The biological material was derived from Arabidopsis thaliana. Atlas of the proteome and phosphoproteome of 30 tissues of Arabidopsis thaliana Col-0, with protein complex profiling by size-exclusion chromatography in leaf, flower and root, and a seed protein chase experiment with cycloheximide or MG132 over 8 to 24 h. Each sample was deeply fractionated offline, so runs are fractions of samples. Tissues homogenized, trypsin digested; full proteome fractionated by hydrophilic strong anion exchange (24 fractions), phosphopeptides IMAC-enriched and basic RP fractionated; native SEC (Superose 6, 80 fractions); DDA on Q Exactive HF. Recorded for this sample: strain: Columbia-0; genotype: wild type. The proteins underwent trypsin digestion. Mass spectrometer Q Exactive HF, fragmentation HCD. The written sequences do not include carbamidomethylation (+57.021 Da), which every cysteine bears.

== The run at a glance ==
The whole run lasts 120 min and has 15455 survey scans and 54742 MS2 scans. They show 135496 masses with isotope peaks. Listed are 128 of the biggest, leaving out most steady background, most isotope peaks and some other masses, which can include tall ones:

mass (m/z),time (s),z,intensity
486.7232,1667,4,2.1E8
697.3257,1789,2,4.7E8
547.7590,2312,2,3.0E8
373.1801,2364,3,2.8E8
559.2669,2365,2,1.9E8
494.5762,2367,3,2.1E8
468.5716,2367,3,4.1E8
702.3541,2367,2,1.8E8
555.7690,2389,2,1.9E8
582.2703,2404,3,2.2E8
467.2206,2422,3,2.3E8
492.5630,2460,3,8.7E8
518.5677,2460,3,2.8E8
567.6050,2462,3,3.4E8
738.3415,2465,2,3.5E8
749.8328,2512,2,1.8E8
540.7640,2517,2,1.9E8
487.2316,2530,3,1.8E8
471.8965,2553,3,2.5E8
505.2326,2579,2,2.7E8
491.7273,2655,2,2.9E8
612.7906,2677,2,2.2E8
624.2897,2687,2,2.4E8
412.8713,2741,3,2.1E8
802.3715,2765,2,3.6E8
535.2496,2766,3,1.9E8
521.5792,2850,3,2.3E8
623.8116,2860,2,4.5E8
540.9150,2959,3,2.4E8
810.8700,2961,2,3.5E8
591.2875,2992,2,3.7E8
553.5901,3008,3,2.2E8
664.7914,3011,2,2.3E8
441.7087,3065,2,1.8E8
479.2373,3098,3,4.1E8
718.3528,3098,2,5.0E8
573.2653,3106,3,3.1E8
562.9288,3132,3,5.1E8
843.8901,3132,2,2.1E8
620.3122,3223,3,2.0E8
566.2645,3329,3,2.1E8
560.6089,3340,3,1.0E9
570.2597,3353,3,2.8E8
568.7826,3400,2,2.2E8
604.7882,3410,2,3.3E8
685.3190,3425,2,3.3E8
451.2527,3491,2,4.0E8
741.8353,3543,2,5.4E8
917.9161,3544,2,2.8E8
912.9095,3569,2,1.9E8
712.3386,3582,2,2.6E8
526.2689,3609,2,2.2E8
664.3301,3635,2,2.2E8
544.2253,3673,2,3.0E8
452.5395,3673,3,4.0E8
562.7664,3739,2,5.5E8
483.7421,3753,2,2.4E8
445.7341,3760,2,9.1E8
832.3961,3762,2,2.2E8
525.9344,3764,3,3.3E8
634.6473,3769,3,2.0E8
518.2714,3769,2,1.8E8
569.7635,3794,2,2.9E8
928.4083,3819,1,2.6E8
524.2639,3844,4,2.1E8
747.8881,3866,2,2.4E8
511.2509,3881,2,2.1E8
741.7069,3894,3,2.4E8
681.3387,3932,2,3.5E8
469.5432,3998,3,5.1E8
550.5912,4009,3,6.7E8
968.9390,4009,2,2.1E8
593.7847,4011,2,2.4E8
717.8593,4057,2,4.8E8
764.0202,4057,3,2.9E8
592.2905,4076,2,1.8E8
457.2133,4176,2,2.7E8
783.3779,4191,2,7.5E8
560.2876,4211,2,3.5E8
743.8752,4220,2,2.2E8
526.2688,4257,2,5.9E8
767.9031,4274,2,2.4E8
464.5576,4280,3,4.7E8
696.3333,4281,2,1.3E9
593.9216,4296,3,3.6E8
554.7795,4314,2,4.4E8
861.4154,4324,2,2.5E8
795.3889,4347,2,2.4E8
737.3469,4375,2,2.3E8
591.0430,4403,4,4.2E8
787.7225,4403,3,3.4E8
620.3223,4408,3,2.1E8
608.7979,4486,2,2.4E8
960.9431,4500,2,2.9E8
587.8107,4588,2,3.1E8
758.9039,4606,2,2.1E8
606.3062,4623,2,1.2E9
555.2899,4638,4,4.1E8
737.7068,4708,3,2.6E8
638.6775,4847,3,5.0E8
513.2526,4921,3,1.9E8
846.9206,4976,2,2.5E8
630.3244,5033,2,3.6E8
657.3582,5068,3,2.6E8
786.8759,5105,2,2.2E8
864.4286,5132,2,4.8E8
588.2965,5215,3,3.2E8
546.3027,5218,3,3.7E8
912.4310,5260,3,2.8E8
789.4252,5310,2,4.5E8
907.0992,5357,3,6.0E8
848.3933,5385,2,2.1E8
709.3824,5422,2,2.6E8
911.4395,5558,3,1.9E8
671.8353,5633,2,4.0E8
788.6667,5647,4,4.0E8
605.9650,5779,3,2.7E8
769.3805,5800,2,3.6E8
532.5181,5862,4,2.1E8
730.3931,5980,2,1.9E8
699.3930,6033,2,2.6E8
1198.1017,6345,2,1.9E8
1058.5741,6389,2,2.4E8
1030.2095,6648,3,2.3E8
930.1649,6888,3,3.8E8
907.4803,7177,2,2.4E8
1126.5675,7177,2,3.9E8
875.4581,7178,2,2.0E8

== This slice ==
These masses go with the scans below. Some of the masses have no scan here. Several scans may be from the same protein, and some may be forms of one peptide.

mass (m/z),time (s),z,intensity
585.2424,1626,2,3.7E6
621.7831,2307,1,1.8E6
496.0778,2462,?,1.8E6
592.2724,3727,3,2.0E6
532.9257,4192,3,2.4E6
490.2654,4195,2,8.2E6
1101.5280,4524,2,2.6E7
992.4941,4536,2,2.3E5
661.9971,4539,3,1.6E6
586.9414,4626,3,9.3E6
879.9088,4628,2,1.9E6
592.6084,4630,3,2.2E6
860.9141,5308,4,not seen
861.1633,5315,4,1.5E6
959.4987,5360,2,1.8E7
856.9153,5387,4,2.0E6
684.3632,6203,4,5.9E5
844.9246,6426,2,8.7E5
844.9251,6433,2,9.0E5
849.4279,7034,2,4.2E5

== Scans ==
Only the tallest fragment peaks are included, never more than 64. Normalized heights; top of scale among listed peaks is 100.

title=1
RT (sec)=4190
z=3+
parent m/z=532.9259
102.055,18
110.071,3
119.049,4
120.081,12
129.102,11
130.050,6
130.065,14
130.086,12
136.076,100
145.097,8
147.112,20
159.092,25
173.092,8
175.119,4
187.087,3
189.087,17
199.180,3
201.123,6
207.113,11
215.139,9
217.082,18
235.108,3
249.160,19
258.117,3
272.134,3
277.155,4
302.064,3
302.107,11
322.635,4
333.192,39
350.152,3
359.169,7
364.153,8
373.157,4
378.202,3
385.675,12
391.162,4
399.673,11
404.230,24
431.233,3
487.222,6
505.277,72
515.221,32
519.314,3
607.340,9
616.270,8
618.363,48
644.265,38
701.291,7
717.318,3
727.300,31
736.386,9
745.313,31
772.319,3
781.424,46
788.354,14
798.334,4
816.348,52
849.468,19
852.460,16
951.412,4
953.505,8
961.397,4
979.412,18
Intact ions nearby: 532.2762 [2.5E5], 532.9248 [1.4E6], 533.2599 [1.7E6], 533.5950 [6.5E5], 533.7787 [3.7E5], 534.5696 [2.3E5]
Peaks accounted for:
- 147.11: y1
- 333.19: y2
- 404.23: y3
- 505.28: y4
- 618.36: y5
- 781.42: y6
- 852.46: y7
- 953.51: y8
- 272.13: b2
- 515.22: b4
- 258.12: b4^2+
- 644.27: b5
- 322.64: b5^2+
- 745.31: b6
- 373.16: b6^2+
- 816.35: b7
- 979.41: b8
- 129.10: y1-H2O
- 130.09: y1-NH3
- 727.30: b6-H2O
- 364.15: b6-H2O^2+
- 798.33: b7-H2O
- 399.67: b7-H2O^2+
- 961.40: b8-H2O
- 717.32: b12-NH3^2+
- 487.22: a4
- 616.27: a5
- 788.35: a7
- 951.41: a8
- 145.10: internal TA-CO
- 173.09: internal TA
- 207.11: internal AY-CO
- 215.14: internal LT
- 235.11: internal AY
- 249.16: internal YL-CO
- 277.16: internal YL
- 359.17: internal TAW
- 378.20: internal YLT
- 102.06: E immonium
- 136.08: Y immonium
- 159.09: W immonium
Best hit: DRNEETAYLTAWK, confident, 99%
Protein: At3g60850 (T4C21_260, Q9LZX9)

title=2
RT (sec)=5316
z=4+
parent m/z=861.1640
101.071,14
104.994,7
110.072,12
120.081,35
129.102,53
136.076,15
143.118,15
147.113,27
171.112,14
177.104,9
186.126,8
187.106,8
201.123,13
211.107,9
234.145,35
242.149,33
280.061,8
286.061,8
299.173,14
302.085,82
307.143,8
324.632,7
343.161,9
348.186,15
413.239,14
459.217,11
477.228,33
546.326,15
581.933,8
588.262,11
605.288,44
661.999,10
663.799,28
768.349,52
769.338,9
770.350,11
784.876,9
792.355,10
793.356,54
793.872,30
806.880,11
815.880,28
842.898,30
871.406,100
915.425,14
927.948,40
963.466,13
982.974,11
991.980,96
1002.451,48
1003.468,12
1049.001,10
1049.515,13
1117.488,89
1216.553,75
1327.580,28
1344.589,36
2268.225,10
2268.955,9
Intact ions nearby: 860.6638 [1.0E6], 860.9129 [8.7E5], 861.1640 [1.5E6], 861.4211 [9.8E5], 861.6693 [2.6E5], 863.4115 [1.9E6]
Peaks accounted for:
- 147.11: y1
- 234.15: y2
- 348.19: y3
- 477.23: y4
- 605.29: y5
- 768.35: y6
- 915.43: y7
- 1002.45: y8
- 1117.49: y9
- 1216.55: y10
- 1344.59: y11
- 793.36: b15^2+
- 842.90: b16^2+
- 871.41: b17^2+
- 927.95: b18^2+
- 963.47: b19^2+
- 991.98: b20^2+
- 129.10: y1-H2O
- 459.22: y4-H2O
- 588.26: y5-NH3
- 1327.58: y11-NH3
- 663.80: y11-H2O^2+
- 784.88: y14-NH3^2+
- 982.97: b20-H2O^2+
- 143.12: internal GL-CO
- 171.11: internal GL
- 201.12: internal SI
- 242.15: internal IQ
- 299.17: internal GIQ
- 343.16: internal QVD
- 101.07: Q immonium
- 110.07: H immonium
- 120.08: F immonium
- 136.08: Y immonium
Best hit: LTKPM[+15.9949]SHDGGSIETDVGLAGIQVDSFYQENSK at M+2, possible, 60%; LTKPM[+15.9949]SHDGGSIETDVGLAGIQ[+0.9840]VDSFYQENSK at M+1, unlikely, 35%
Either deamidation, or the instrument picked a heavier isotope.
Protein: At3g60850 (T4C21_260, Q9LZX9)

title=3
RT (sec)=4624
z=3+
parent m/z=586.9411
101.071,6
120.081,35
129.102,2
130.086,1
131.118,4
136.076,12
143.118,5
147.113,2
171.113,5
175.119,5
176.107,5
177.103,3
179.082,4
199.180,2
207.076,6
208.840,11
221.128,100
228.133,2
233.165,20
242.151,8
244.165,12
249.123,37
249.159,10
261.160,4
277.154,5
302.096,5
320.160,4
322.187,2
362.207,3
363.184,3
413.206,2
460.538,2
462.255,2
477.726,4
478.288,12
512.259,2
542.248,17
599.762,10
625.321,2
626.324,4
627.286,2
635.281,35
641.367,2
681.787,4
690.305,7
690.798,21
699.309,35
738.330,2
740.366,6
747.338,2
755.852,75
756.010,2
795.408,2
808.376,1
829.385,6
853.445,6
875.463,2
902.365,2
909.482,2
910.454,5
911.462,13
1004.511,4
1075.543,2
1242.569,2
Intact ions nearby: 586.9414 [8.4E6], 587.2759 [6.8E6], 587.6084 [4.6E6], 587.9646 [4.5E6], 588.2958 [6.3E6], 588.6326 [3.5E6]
Peaks accounted for:
- 175.12: y1
- 322.19: y2
- 478.29: y3
- 413.21: y6^2+
- 477.73: y7^2+
- 542.25: y8^2+
- 599.76: y9^2+
- 635.28: y10^2+
- 699.31: y11^2+
- 755.85: y12^2+
- 829.39: y13^2+
- 249.12: b2
- 362.21: b3
- 808.38: y6-NH3
- 690.31: y11-H2O^2+
- 690.80: y11-NH3^2+
- 747.34: y12-NH3^2+
- 221.13: a2
- 233.17: internal FL-CO
- 242.15: internal LQ
- 261.16: internal FL
- 101.07: Q immonium
- 120.08: F immonium
Best hit: TFLQADEETMDRFR, confident, 99%
Protein: Sorting nexin 1 (SNX1, Q9FG38)
Looks chimeric with: VAEYAFLYAK [z=2] - y1 147.11, b2 171.11, y5 641.37, y7 875.46, y8 1004.51, y9 1075.54

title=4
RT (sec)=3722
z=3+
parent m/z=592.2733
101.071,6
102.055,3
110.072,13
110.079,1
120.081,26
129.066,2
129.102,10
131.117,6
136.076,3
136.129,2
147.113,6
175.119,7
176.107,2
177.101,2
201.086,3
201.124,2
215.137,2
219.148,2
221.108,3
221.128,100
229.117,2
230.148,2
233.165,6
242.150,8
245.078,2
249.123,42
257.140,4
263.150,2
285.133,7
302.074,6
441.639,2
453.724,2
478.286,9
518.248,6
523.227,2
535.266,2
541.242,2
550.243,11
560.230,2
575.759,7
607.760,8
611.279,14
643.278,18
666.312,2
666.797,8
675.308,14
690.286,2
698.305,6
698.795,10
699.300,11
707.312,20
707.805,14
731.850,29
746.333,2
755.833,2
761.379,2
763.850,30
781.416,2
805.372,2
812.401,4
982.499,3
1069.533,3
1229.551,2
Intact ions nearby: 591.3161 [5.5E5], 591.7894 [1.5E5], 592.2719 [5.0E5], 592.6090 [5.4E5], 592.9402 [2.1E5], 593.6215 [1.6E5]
Compared with scan 3, this peptide measures about 16.00 Da heavier. Shared peaks include scan 3's b2, y1 and y3. Shifted by that mass, divided by the ion's charge: that scan's y8^2+ to 550.24, y9^2+ to 607.76, y10^2+ to 643.28, y11^2+ to 707.31, y12^2+ to 763.85.
Peaks accounted for:
- 175.12: y1
- 478.29: y3
- 550.24: y8^2+
- 607.76: y9^2+
- 643.28: y10^2+
- 707.31: y11^2+
- 763.85: y12^2+
- 249.12: b2
- 805.37: b7
- 518.25: y8-CH4SO^2+
- 541.24: y8-H2O^2+
- 575.76: y9-CH4SO^2+
- 611.28: y10-CH4SO^2+
- 675.31: y11-CH4SO^2+
- 698.31: y11-H2O^2+
- 698.80: y11-NH3^2+
- 731.85: y12-CH4SO^2+
- 221.13: a2
- 242.15: internal LQ
- 245.08: internal DE
- 101.07: Q immonium
- 102.06: E immonium
- 120.08: F immonium
- 699.30: y11-NH3^2+ M+1
Best hit: TFLQADEETM[+15.9949]DRFR, confident, 99%
Protein: Sorting nexin 1 (SNX1, Q9FG38)

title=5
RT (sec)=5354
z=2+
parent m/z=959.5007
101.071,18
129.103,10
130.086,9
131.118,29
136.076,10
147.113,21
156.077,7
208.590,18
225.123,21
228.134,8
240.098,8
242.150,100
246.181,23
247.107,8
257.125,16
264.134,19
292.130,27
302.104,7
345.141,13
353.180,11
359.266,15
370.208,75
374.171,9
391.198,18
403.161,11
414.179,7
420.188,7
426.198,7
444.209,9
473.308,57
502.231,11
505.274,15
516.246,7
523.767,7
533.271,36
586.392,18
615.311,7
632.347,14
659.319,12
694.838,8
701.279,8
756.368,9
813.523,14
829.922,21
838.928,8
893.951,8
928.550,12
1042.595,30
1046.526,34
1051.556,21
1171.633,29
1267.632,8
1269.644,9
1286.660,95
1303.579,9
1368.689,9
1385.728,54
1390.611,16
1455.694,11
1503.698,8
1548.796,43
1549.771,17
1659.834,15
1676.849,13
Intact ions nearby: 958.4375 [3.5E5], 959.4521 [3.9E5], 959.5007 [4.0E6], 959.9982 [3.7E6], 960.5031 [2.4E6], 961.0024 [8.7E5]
Peaks accounted for:
- 147.11: y1
- 246.18: y2
- 359.27: y3
- 473.31: y4
- 586.39: y5
- 813.52: y7
- 928.55: y8
- 1042.60: y9
- 1171.63: y10
- 1286.66: y11
- 1385.73: y12
- 1548.80: y13
- 1676.85: y14
- 838.93: y14^2+
- 242.15: b2
- 370.21: b3
- 533.27: b4
- 632.35: b5
- 129.10: y1-H2O
- 130.09: y1-NH3
- 1269.64: y11-NH3
- 1368.69: y12-NH3
- 1659.83: y14-NH3
- 829.92: y14-H2O^2+
- 893.95: y15-H2O^2+
- 225.12: b2-NH3
- 353.18: b3-NH3
- 516.25: b4-NH3
- 615.31: b5-NH3
- 505.27: a4
- 228.13: internal NL
- 257.13: internal QQ
- 264.13: internal QY-CO
- 292.13: internal QY
- 391.20: internal QYV
- 420.19: internal QQY
- 101.07: Q immonium
- 136.08: Y immonium
Best hit: LQQYVDENDNLINLVK, confident, 99%
Protein: hypothetical protein (AXX17_At1g03020, A0A178W6X7)

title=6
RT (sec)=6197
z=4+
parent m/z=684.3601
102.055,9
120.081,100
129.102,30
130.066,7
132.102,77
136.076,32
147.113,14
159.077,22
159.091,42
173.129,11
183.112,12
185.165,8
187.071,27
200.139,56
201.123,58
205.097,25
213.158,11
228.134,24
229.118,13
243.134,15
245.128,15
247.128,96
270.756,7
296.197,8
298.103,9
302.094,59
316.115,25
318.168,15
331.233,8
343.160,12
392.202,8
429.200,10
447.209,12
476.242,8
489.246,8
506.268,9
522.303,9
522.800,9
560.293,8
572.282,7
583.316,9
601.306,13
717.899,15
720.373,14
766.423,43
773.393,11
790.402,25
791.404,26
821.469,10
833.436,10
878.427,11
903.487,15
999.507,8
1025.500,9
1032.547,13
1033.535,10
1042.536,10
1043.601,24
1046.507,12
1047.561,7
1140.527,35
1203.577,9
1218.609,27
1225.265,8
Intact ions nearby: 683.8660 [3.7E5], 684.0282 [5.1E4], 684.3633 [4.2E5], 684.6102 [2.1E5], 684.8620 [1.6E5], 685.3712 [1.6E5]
Peaks accounted for:
- 147.11: y1
- 331.23: y3
- 583.32: y5
- 720.37: y6
- 1043.60: y9
- 522.30: y9^2+
- 717.90: y12^2+
- 766.42: y13^2+
- 205.10: b2
- 1203.58: b10
- 129.10: y1-H2O
- 200.14: y2-H2O
- 201.12: y2-NH3
- 489.25: internal PPFF
- 120.08: F immonium
- 159.09: W immonium
- 522.80: y9^2+ M+1
Best hit: FGVQIDDKNWPPFFPIIHHDIAK, probable, 90%
Protein: Secretory carrier-associated membrane protein 4 (SCAMP4, Q9C6X2)

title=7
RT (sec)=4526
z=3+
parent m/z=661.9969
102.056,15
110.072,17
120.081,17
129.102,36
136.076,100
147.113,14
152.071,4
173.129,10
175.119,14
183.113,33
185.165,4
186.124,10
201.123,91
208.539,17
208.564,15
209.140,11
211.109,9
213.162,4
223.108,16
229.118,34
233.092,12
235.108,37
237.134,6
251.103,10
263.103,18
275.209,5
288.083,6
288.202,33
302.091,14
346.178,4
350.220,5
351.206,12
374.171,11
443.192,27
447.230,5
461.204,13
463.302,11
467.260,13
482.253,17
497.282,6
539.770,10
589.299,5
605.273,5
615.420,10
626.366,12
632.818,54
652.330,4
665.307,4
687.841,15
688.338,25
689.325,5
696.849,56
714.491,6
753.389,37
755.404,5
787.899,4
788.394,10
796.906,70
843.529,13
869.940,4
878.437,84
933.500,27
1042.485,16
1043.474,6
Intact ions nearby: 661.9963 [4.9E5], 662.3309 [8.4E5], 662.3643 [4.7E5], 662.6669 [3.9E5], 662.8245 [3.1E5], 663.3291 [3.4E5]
Peaks accounted for:
- 175.12: y1
- 288.20: y2
- 351.21: y5^2+
- 482.25: y7^2+
- 539.77: y8^2+
- 589.30: y9^2+
- 632.82: y10^2+
- 696.85: y11^2+
- 753.39: y12^2+
- 796.91: y13^2+
- 878.44: y14^2+
- 229.12: b2
- 687.84: y11-H2O^2+
- 688.34: y11-NH3^2+
- 787.90: y13-H2O^2+
- 788.39: y13-NH3^2+
- 211.11: b2-H2O
- 374.17: b3-H2O
- 461.20: b4-H2O
- 102.06: a1
- 201.12: a2
- 223.11: internal YS-CO
- 233.09: internal YS-H2O
- 235.11: internal DF-CO
- 251.10: internal YS
- 263.10: internal DF
- 120.08: F immonium
- 136.08: Y immonium
Best hit: EVYSLQSVDFDRQELR, confident, 99%
Protein: Uncharacterized protein (At4g24175, A0A178V1T8)
Looks chimeric with: HVILYEDGDVEVLNLKK [z=3] - y1 147.11, b2 237.13, y2 275.21, b3 350.22, b4 463.30, y5 615.42, b5 626.37, y6 714.49, b6 755.40, y7 843.53, b9 1042.49

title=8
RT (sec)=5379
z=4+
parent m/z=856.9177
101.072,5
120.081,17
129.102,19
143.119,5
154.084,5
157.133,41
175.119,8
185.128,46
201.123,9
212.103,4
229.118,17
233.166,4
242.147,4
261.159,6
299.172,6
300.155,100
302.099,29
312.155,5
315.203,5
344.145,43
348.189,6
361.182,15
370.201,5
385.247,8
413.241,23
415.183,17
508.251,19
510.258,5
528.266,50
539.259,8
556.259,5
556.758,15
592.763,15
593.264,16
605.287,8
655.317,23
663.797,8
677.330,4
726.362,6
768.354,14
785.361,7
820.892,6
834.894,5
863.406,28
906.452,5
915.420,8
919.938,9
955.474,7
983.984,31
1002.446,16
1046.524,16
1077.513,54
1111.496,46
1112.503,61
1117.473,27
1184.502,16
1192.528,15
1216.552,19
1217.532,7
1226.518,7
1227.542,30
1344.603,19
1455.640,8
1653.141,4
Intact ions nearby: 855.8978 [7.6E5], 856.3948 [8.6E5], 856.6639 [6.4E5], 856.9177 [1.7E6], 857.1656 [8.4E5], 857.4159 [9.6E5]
Peaks accounted for:
- 348.19: y3
- 605.29: y5
- 768.35: y6
- 915.42: y7
- 1002.45: y8
- 1117.47: y9
- 1216.55: y10
- 1344.60: y11
- 556.26: b11^2+
- 677.33: b13^2+
- 785.36: b15^2+
- 834.89: b16^2+
- 863.41: b17^2+
- 919.94: b18^2+
- 955.47: b19^2+
- 983.98: b20^2+
- 129.10: y1-H2O
- 663.80: y11-H2O^2+
- 299.17: internal GIQ
- 101.07: Q immonium
- 120.08: F immonium
- 556.76: b11^2+ M+1
Best hit: LTKPMSHDGGSIETDVGLAGIQVDSFYQENSK at M+1, confident, 99%
Protein: At3g60850 (T4C21_260, Q9LZX9)

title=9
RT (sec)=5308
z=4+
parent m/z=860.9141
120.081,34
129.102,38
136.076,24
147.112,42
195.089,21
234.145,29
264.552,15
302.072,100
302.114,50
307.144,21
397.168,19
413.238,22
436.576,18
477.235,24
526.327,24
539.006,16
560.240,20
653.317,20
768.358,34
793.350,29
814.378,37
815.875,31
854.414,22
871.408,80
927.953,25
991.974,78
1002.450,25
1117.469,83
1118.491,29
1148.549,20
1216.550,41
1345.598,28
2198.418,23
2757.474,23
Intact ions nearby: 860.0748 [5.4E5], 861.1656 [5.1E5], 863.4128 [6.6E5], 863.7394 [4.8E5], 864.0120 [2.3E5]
Peaks accounted for:
- 147.11: y1
- 234.15: y2
- 477.24: y4
- 768.36: y6
- 1002.45: y8
- 1117.47: y9
- 1216.55: y10
- 793.35: b15^2+
- 871.41: b17^2+
- 927.95: b18^2+
- 991.97: b20^2+
- 129.10: y1-H2O
- 1148.55: y21-NH3^2+
- 120.08: F immonium
- 136.08: Y immonium
Best hit: LTKPM[+15.9949]SHDGGSIETDVGLAGIQVDSFYQENSK at M+1, possible, 50%; LTKPM[+15.9949]SHDGGSIETDVGLAGIQ[+0.9840]VDSFYQENSK, possible, 40%
Either deamidation, or the instrument picked a heavier isotope.
Protein: At3g60850 (T4C21_260, Q9LZX9)

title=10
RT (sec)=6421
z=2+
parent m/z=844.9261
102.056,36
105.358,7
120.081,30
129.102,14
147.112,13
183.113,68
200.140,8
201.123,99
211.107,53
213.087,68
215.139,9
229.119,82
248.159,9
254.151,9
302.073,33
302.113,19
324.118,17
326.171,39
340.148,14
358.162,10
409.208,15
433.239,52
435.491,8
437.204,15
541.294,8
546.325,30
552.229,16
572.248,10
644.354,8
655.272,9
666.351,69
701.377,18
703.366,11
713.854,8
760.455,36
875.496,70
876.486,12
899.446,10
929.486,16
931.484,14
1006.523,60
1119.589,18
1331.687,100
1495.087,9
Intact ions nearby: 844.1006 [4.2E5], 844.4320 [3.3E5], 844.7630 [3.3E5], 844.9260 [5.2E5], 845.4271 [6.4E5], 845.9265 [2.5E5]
Peaks accounted for:
- 147.11: y1
- 248.16: y2
- 433.24: y4
- 546.33: y5
- 760.46: y7
- 875.50: y8
- 1006.52: y9
- 1119.59: y10
- 1331.69: y12
- 666.35: y12^2+
- 229.12: b2
- 358.16: b3
- 129.10: y1-H2O
- 211.11: b2-H2O
- 340.15: b3-H2O
- 437.20: b4-H2O
- 552.23: b5-H2O
- 102.06: a1
- 201.12: a2
- 213.09: internal PD
- 215.14: internal TL
- 326.17: internal VEP
Best hit: EVEPDLMDTLINATK, confident, 99%
Protein: Uncharacterized protein (At4g24175, A0A178V1T8)

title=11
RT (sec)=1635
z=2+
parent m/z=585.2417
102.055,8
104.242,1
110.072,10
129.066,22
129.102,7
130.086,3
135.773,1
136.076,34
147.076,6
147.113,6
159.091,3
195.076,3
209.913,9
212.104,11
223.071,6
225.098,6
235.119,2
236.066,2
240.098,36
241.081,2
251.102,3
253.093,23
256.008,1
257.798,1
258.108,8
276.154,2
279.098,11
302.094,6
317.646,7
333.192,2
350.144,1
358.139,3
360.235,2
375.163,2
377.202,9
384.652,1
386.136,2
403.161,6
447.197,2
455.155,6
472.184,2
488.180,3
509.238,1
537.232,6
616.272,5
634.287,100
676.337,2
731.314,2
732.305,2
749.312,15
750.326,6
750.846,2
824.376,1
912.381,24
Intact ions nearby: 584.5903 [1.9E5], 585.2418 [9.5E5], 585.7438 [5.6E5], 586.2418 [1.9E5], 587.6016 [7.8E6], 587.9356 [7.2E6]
Peaks accounted for:
- 147.11: y1
- 276.15: y2
- 377.20: y3
- 537.23: y4
- 634.29: y5
- 317.65: y5^2+
- 749.31: y6
- 375.16: y6^2+
- 912.38: y7
- 258.11: b2
- 129.10: y1-H2O
- 130.09: y1-NH3
- 616.27: y5-H2O
- 240.10: b2-H2O
- 241.08: b2-NH3
- 403.16: b3-H2O
- 102.06: a1
- 251.10: internal YD-CO
- 279.10: internal YD
- 488.18: internal PCTE
- 136.08: Y immonium
Best hit: EQYDPCTEK, confident, 99%
Protein: Serine carboxypeptidase-like 29 (SCPL29, Q949Q7)

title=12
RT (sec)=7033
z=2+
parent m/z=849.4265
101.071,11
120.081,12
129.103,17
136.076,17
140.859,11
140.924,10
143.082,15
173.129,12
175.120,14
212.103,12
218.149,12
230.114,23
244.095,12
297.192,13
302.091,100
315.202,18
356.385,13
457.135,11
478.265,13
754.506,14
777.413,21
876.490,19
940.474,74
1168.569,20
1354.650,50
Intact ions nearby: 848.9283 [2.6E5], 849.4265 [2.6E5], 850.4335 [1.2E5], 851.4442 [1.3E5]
Peaks accounted for:
- 218.15: y2
- 478.27: y4
- 777.41: y7
- 940.47: y8
- 1168.57: y10
- 1354.65: y12
- 143.08: b2
- 230.11: b3
- 129.10: y1-H2O
- 212.10: b3-H2O
- 136.08: Y immonium
Best hit: AASLGEEVYDALM[+15.9949]LAK at M+1, confident, 99%
Protein: Uncharacterized protein (At4g24175, A0A178V1T8)

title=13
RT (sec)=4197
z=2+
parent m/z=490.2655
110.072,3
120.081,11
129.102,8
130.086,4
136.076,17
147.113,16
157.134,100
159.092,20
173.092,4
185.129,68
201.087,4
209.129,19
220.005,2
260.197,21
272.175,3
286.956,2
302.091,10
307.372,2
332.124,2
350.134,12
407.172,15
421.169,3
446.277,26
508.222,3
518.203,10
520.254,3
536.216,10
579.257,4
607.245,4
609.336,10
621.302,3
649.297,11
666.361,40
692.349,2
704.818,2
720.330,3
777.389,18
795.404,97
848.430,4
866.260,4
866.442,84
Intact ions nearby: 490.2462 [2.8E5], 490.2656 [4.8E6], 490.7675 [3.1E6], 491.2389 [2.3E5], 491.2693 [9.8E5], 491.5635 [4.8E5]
Peaks accounted for:
- 147.11: y1
- 260.20: y2
- 446.28: y3
- 609.34: y4
- 666.36: y5
- 795.40: y6
- 866.44: y7
- 185.13: b2
- 720.33: b6
- 129.10: y1-H2O
- 130.09: y1-NH3
- 777.39: y6-H2O
- 848.43: y7-H2O
- 157.13: a2
- 173.09: internal AE-CO
- 201.09: internal AE
- 332.12: internal EGY-H2O
- 350.13: internal EGY
- 407.17: internal GYW
- 421.17: internal AEGY
- 520.25: internal GYWL
- 536.22: internal EGYW
- 136.08: Y immonium
- 159.09: W immonium
Best hit: LAEGYWLK, confident, 99%
Protein: GPI transamidase subunit PIG-U (AN1_LOCUS1380, A0A654E959)

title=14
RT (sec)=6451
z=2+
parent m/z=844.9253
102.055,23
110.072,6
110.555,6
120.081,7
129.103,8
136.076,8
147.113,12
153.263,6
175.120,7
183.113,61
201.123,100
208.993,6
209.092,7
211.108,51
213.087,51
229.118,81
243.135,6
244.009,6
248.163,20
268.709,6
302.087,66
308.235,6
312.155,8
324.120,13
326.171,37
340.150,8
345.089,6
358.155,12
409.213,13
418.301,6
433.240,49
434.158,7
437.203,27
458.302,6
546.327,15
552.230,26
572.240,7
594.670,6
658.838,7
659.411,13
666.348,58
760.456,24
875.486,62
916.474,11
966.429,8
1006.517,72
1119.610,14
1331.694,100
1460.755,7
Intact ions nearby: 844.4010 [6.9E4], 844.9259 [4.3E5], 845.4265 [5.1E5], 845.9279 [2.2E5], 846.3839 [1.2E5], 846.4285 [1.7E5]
The same precursor as scan 10. Shared peaks include that scan's y4, y5, y7, y8, y9, y10, y12 and y12^2+.
Peaks accounted for:
- 147.11: y1
- 248.16: y2
- 433.24: y4
- 546.33: y5
- 659.41: y6
- 760.46: y7
- 875.49: y8
- 1006.52: y9
- 1119.61: y10
- 1331.69: y12
- 666.35: y12^2+
- 1460.76: y13
- 229.12: b2
- 358.16: b3
- 129.10: y1-H2O
- 211.11: b2-H2O
- 340.15: b3-H2O
- 437.20: b4-H2O
- 552.23: b5-H2O
- 102.06: a1
- 201.12: a2
- 213.09: internal PD
- 326.17: internal VEP
- 572.24: internal PDLMD
Best hit: EVEPDLMDTLINATK, confident, 99%
Protein: Uncharacterized protein (At4g24175, A0A178V1T8)

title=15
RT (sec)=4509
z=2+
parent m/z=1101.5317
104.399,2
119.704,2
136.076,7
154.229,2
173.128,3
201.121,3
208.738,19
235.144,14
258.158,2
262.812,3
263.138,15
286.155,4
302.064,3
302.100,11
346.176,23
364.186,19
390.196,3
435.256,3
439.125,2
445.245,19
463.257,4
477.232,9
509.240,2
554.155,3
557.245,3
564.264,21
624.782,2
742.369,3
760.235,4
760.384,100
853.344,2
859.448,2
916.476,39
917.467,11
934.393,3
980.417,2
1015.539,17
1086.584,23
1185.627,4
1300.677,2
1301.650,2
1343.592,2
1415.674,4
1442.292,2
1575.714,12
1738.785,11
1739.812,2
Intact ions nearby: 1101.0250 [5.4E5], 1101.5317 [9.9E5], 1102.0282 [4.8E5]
Peaks accounted for: none made
Best hit: no confident match
Some peaks fit a peptide that may have been co-isolated: YVTVYCDDVAVGVPVSSGEGK [z=2] - b2 263.14, b3 364.19, y4 390.20, b4 463.26, y5 477.23, y6 564.26, y8 760.38, y9 859.45, y10 916.48, y11 1015.54, y12 1086.58, y14 1300.68, y17 1738.79

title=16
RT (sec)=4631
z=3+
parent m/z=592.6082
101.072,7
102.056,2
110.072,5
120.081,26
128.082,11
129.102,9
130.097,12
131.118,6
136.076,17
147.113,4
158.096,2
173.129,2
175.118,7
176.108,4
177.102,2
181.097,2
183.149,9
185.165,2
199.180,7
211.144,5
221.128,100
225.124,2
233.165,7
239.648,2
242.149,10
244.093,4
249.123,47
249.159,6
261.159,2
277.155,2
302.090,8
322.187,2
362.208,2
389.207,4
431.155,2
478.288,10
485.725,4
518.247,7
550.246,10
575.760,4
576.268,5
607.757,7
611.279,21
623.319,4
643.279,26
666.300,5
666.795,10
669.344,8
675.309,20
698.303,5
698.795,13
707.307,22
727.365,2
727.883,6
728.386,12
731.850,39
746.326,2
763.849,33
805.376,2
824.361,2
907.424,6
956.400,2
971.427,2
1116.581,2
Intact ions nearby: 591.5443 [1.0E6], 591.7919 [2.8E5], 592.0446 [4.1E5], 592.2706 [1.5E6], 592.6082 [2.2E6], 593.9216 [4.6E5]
Peaks accounted for:
- 175.12: y1
- 322.19: y2
- 478.29: y3
- 239.65: y3^2+
- 485.73: y7^2+
- 550.25: y8^2+
- 607.76: y9^2+
- 643.28: y10^2+
- 707.31: y11^2+
- 763.85: y12^2+
- 249.12: b2
- 362.21: b3
- 805.38: b7
- 518.25: y8-CH4SO^2+
- 575.76: y9-CH4SO^2+
- 611.28: y10-CH4SO^2+
- 675.31: y11-CH4SO^2+
- 698.30: y11-H2O^2+
- 698.80: y11-NH3^2+
- 731.85: y12-CH4SO^2+
- 221.13: a2
- 233.17: internal FL-CO
- 242.15: internal LQ
- 261.16: internal FL
- 101.07: Q immonium
- 102.06: E immonium
- 120.08: F immonium
Best hit: TFLQADEETM[+15.9949]DRFR at M+1, confident, 99%
Protein: Sorting nexin 1 (SNX1, Q9FG38)

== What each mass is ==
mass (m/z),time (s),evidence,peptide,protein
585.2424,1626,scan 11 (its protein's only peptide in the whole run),EQYDPCTEK,SCPL29 (rests on one peptide)
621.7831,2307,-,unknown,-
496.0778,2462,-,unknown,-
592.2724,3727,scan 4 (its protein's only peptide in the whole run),TFLQADEETM[+15.9949]DRFR,SNX1 (rests on one peptide)
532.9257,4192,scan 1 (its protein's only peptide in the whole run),DRNEETAYLTAWK,At3g60850 (Q9LZX9) (rests on one peptide)
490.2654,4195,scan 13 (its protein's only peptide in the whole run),LAEGYWLK,GPI transamidase subunit PIG-U (A0A654E959) (rests on one peptide)
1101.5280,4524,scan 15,unknown,-
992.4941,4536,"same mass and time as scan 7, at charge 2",EVYSLQSVDFDRQELR,Uncharacterized protein (A0A178V1T8)
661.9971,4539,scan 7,EVYSLQSVDFDRQELR,Uncharacterized protein (A0A178V1T8)
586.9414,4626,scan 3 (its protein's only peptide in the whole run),TFLQADEETMDRFR,SNX1 (rests on one peptide)
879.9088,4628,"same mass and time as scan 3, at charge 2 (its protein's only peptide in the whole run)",TFLQADEETMDRFR,SNX1 (rests on one peptide)
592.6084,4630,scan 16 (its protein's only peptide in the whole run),TFLQADEETM[+15.9949]DRFR at M+1,SNX1 (rests on one peptide)
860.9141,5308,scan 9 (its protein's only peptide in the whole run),LTKPM[+15.9949]SHDGGSIETDVGLAGIQVDSFYQENSK at M+1 (uncertain),At3g60850 (Q9LZX9) (rests on one peptide)
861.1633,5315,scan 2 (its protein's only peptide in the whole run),LTKPM[+15.9949]SHDGGSIETDVGLAGIQVDSFYQENSK at M+2 (uncertain),At3g60850 (Q9LZX9) (rests on one peptide)
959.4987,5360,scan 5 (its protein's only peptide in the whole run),LQQYVDENDNLINLVK,hypothetical protein (A0A178W6X7) (rests on one peptide)
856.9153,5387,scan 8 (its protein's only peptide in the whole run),LTKPMSHDGGSIETDVGLAGIQVDSFYQENSK at M+1,At3g60850 (Q9LZX9) (rests on one peptide)
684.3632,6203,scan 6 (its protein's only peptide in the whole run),FGVQIDDKNWPPFFPIIHHDIAK,SCAMP4 (rests on one peptide)
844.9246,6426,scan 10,EVEPDLMDTLINATK,Uncharacterized protein (A0A178V1T8)
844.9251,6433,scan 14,EVEPDLMDTLINATK,Uncharacterized protein (A0A178V1T8)
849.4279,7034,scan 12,AASLGEEVYDALM[+15.9949]LAK at M+1,Uncharacterized protein (A0A178V1T8)

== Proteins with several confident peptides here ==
- Scans 1, 2, 8 and 9: 2 peptides of At3g60850 (T4C21_260, Q9LZX9). These scans cover residues 151-163 and 591-622 of its 648 residues.
- Scans 7, 10, 12 and 14: 3 peptides of Uncharacterized protein (At4g24175, A0A178V1T8). These scans cover residues 120-135, 158-172 and 236-251 of its 306 residues.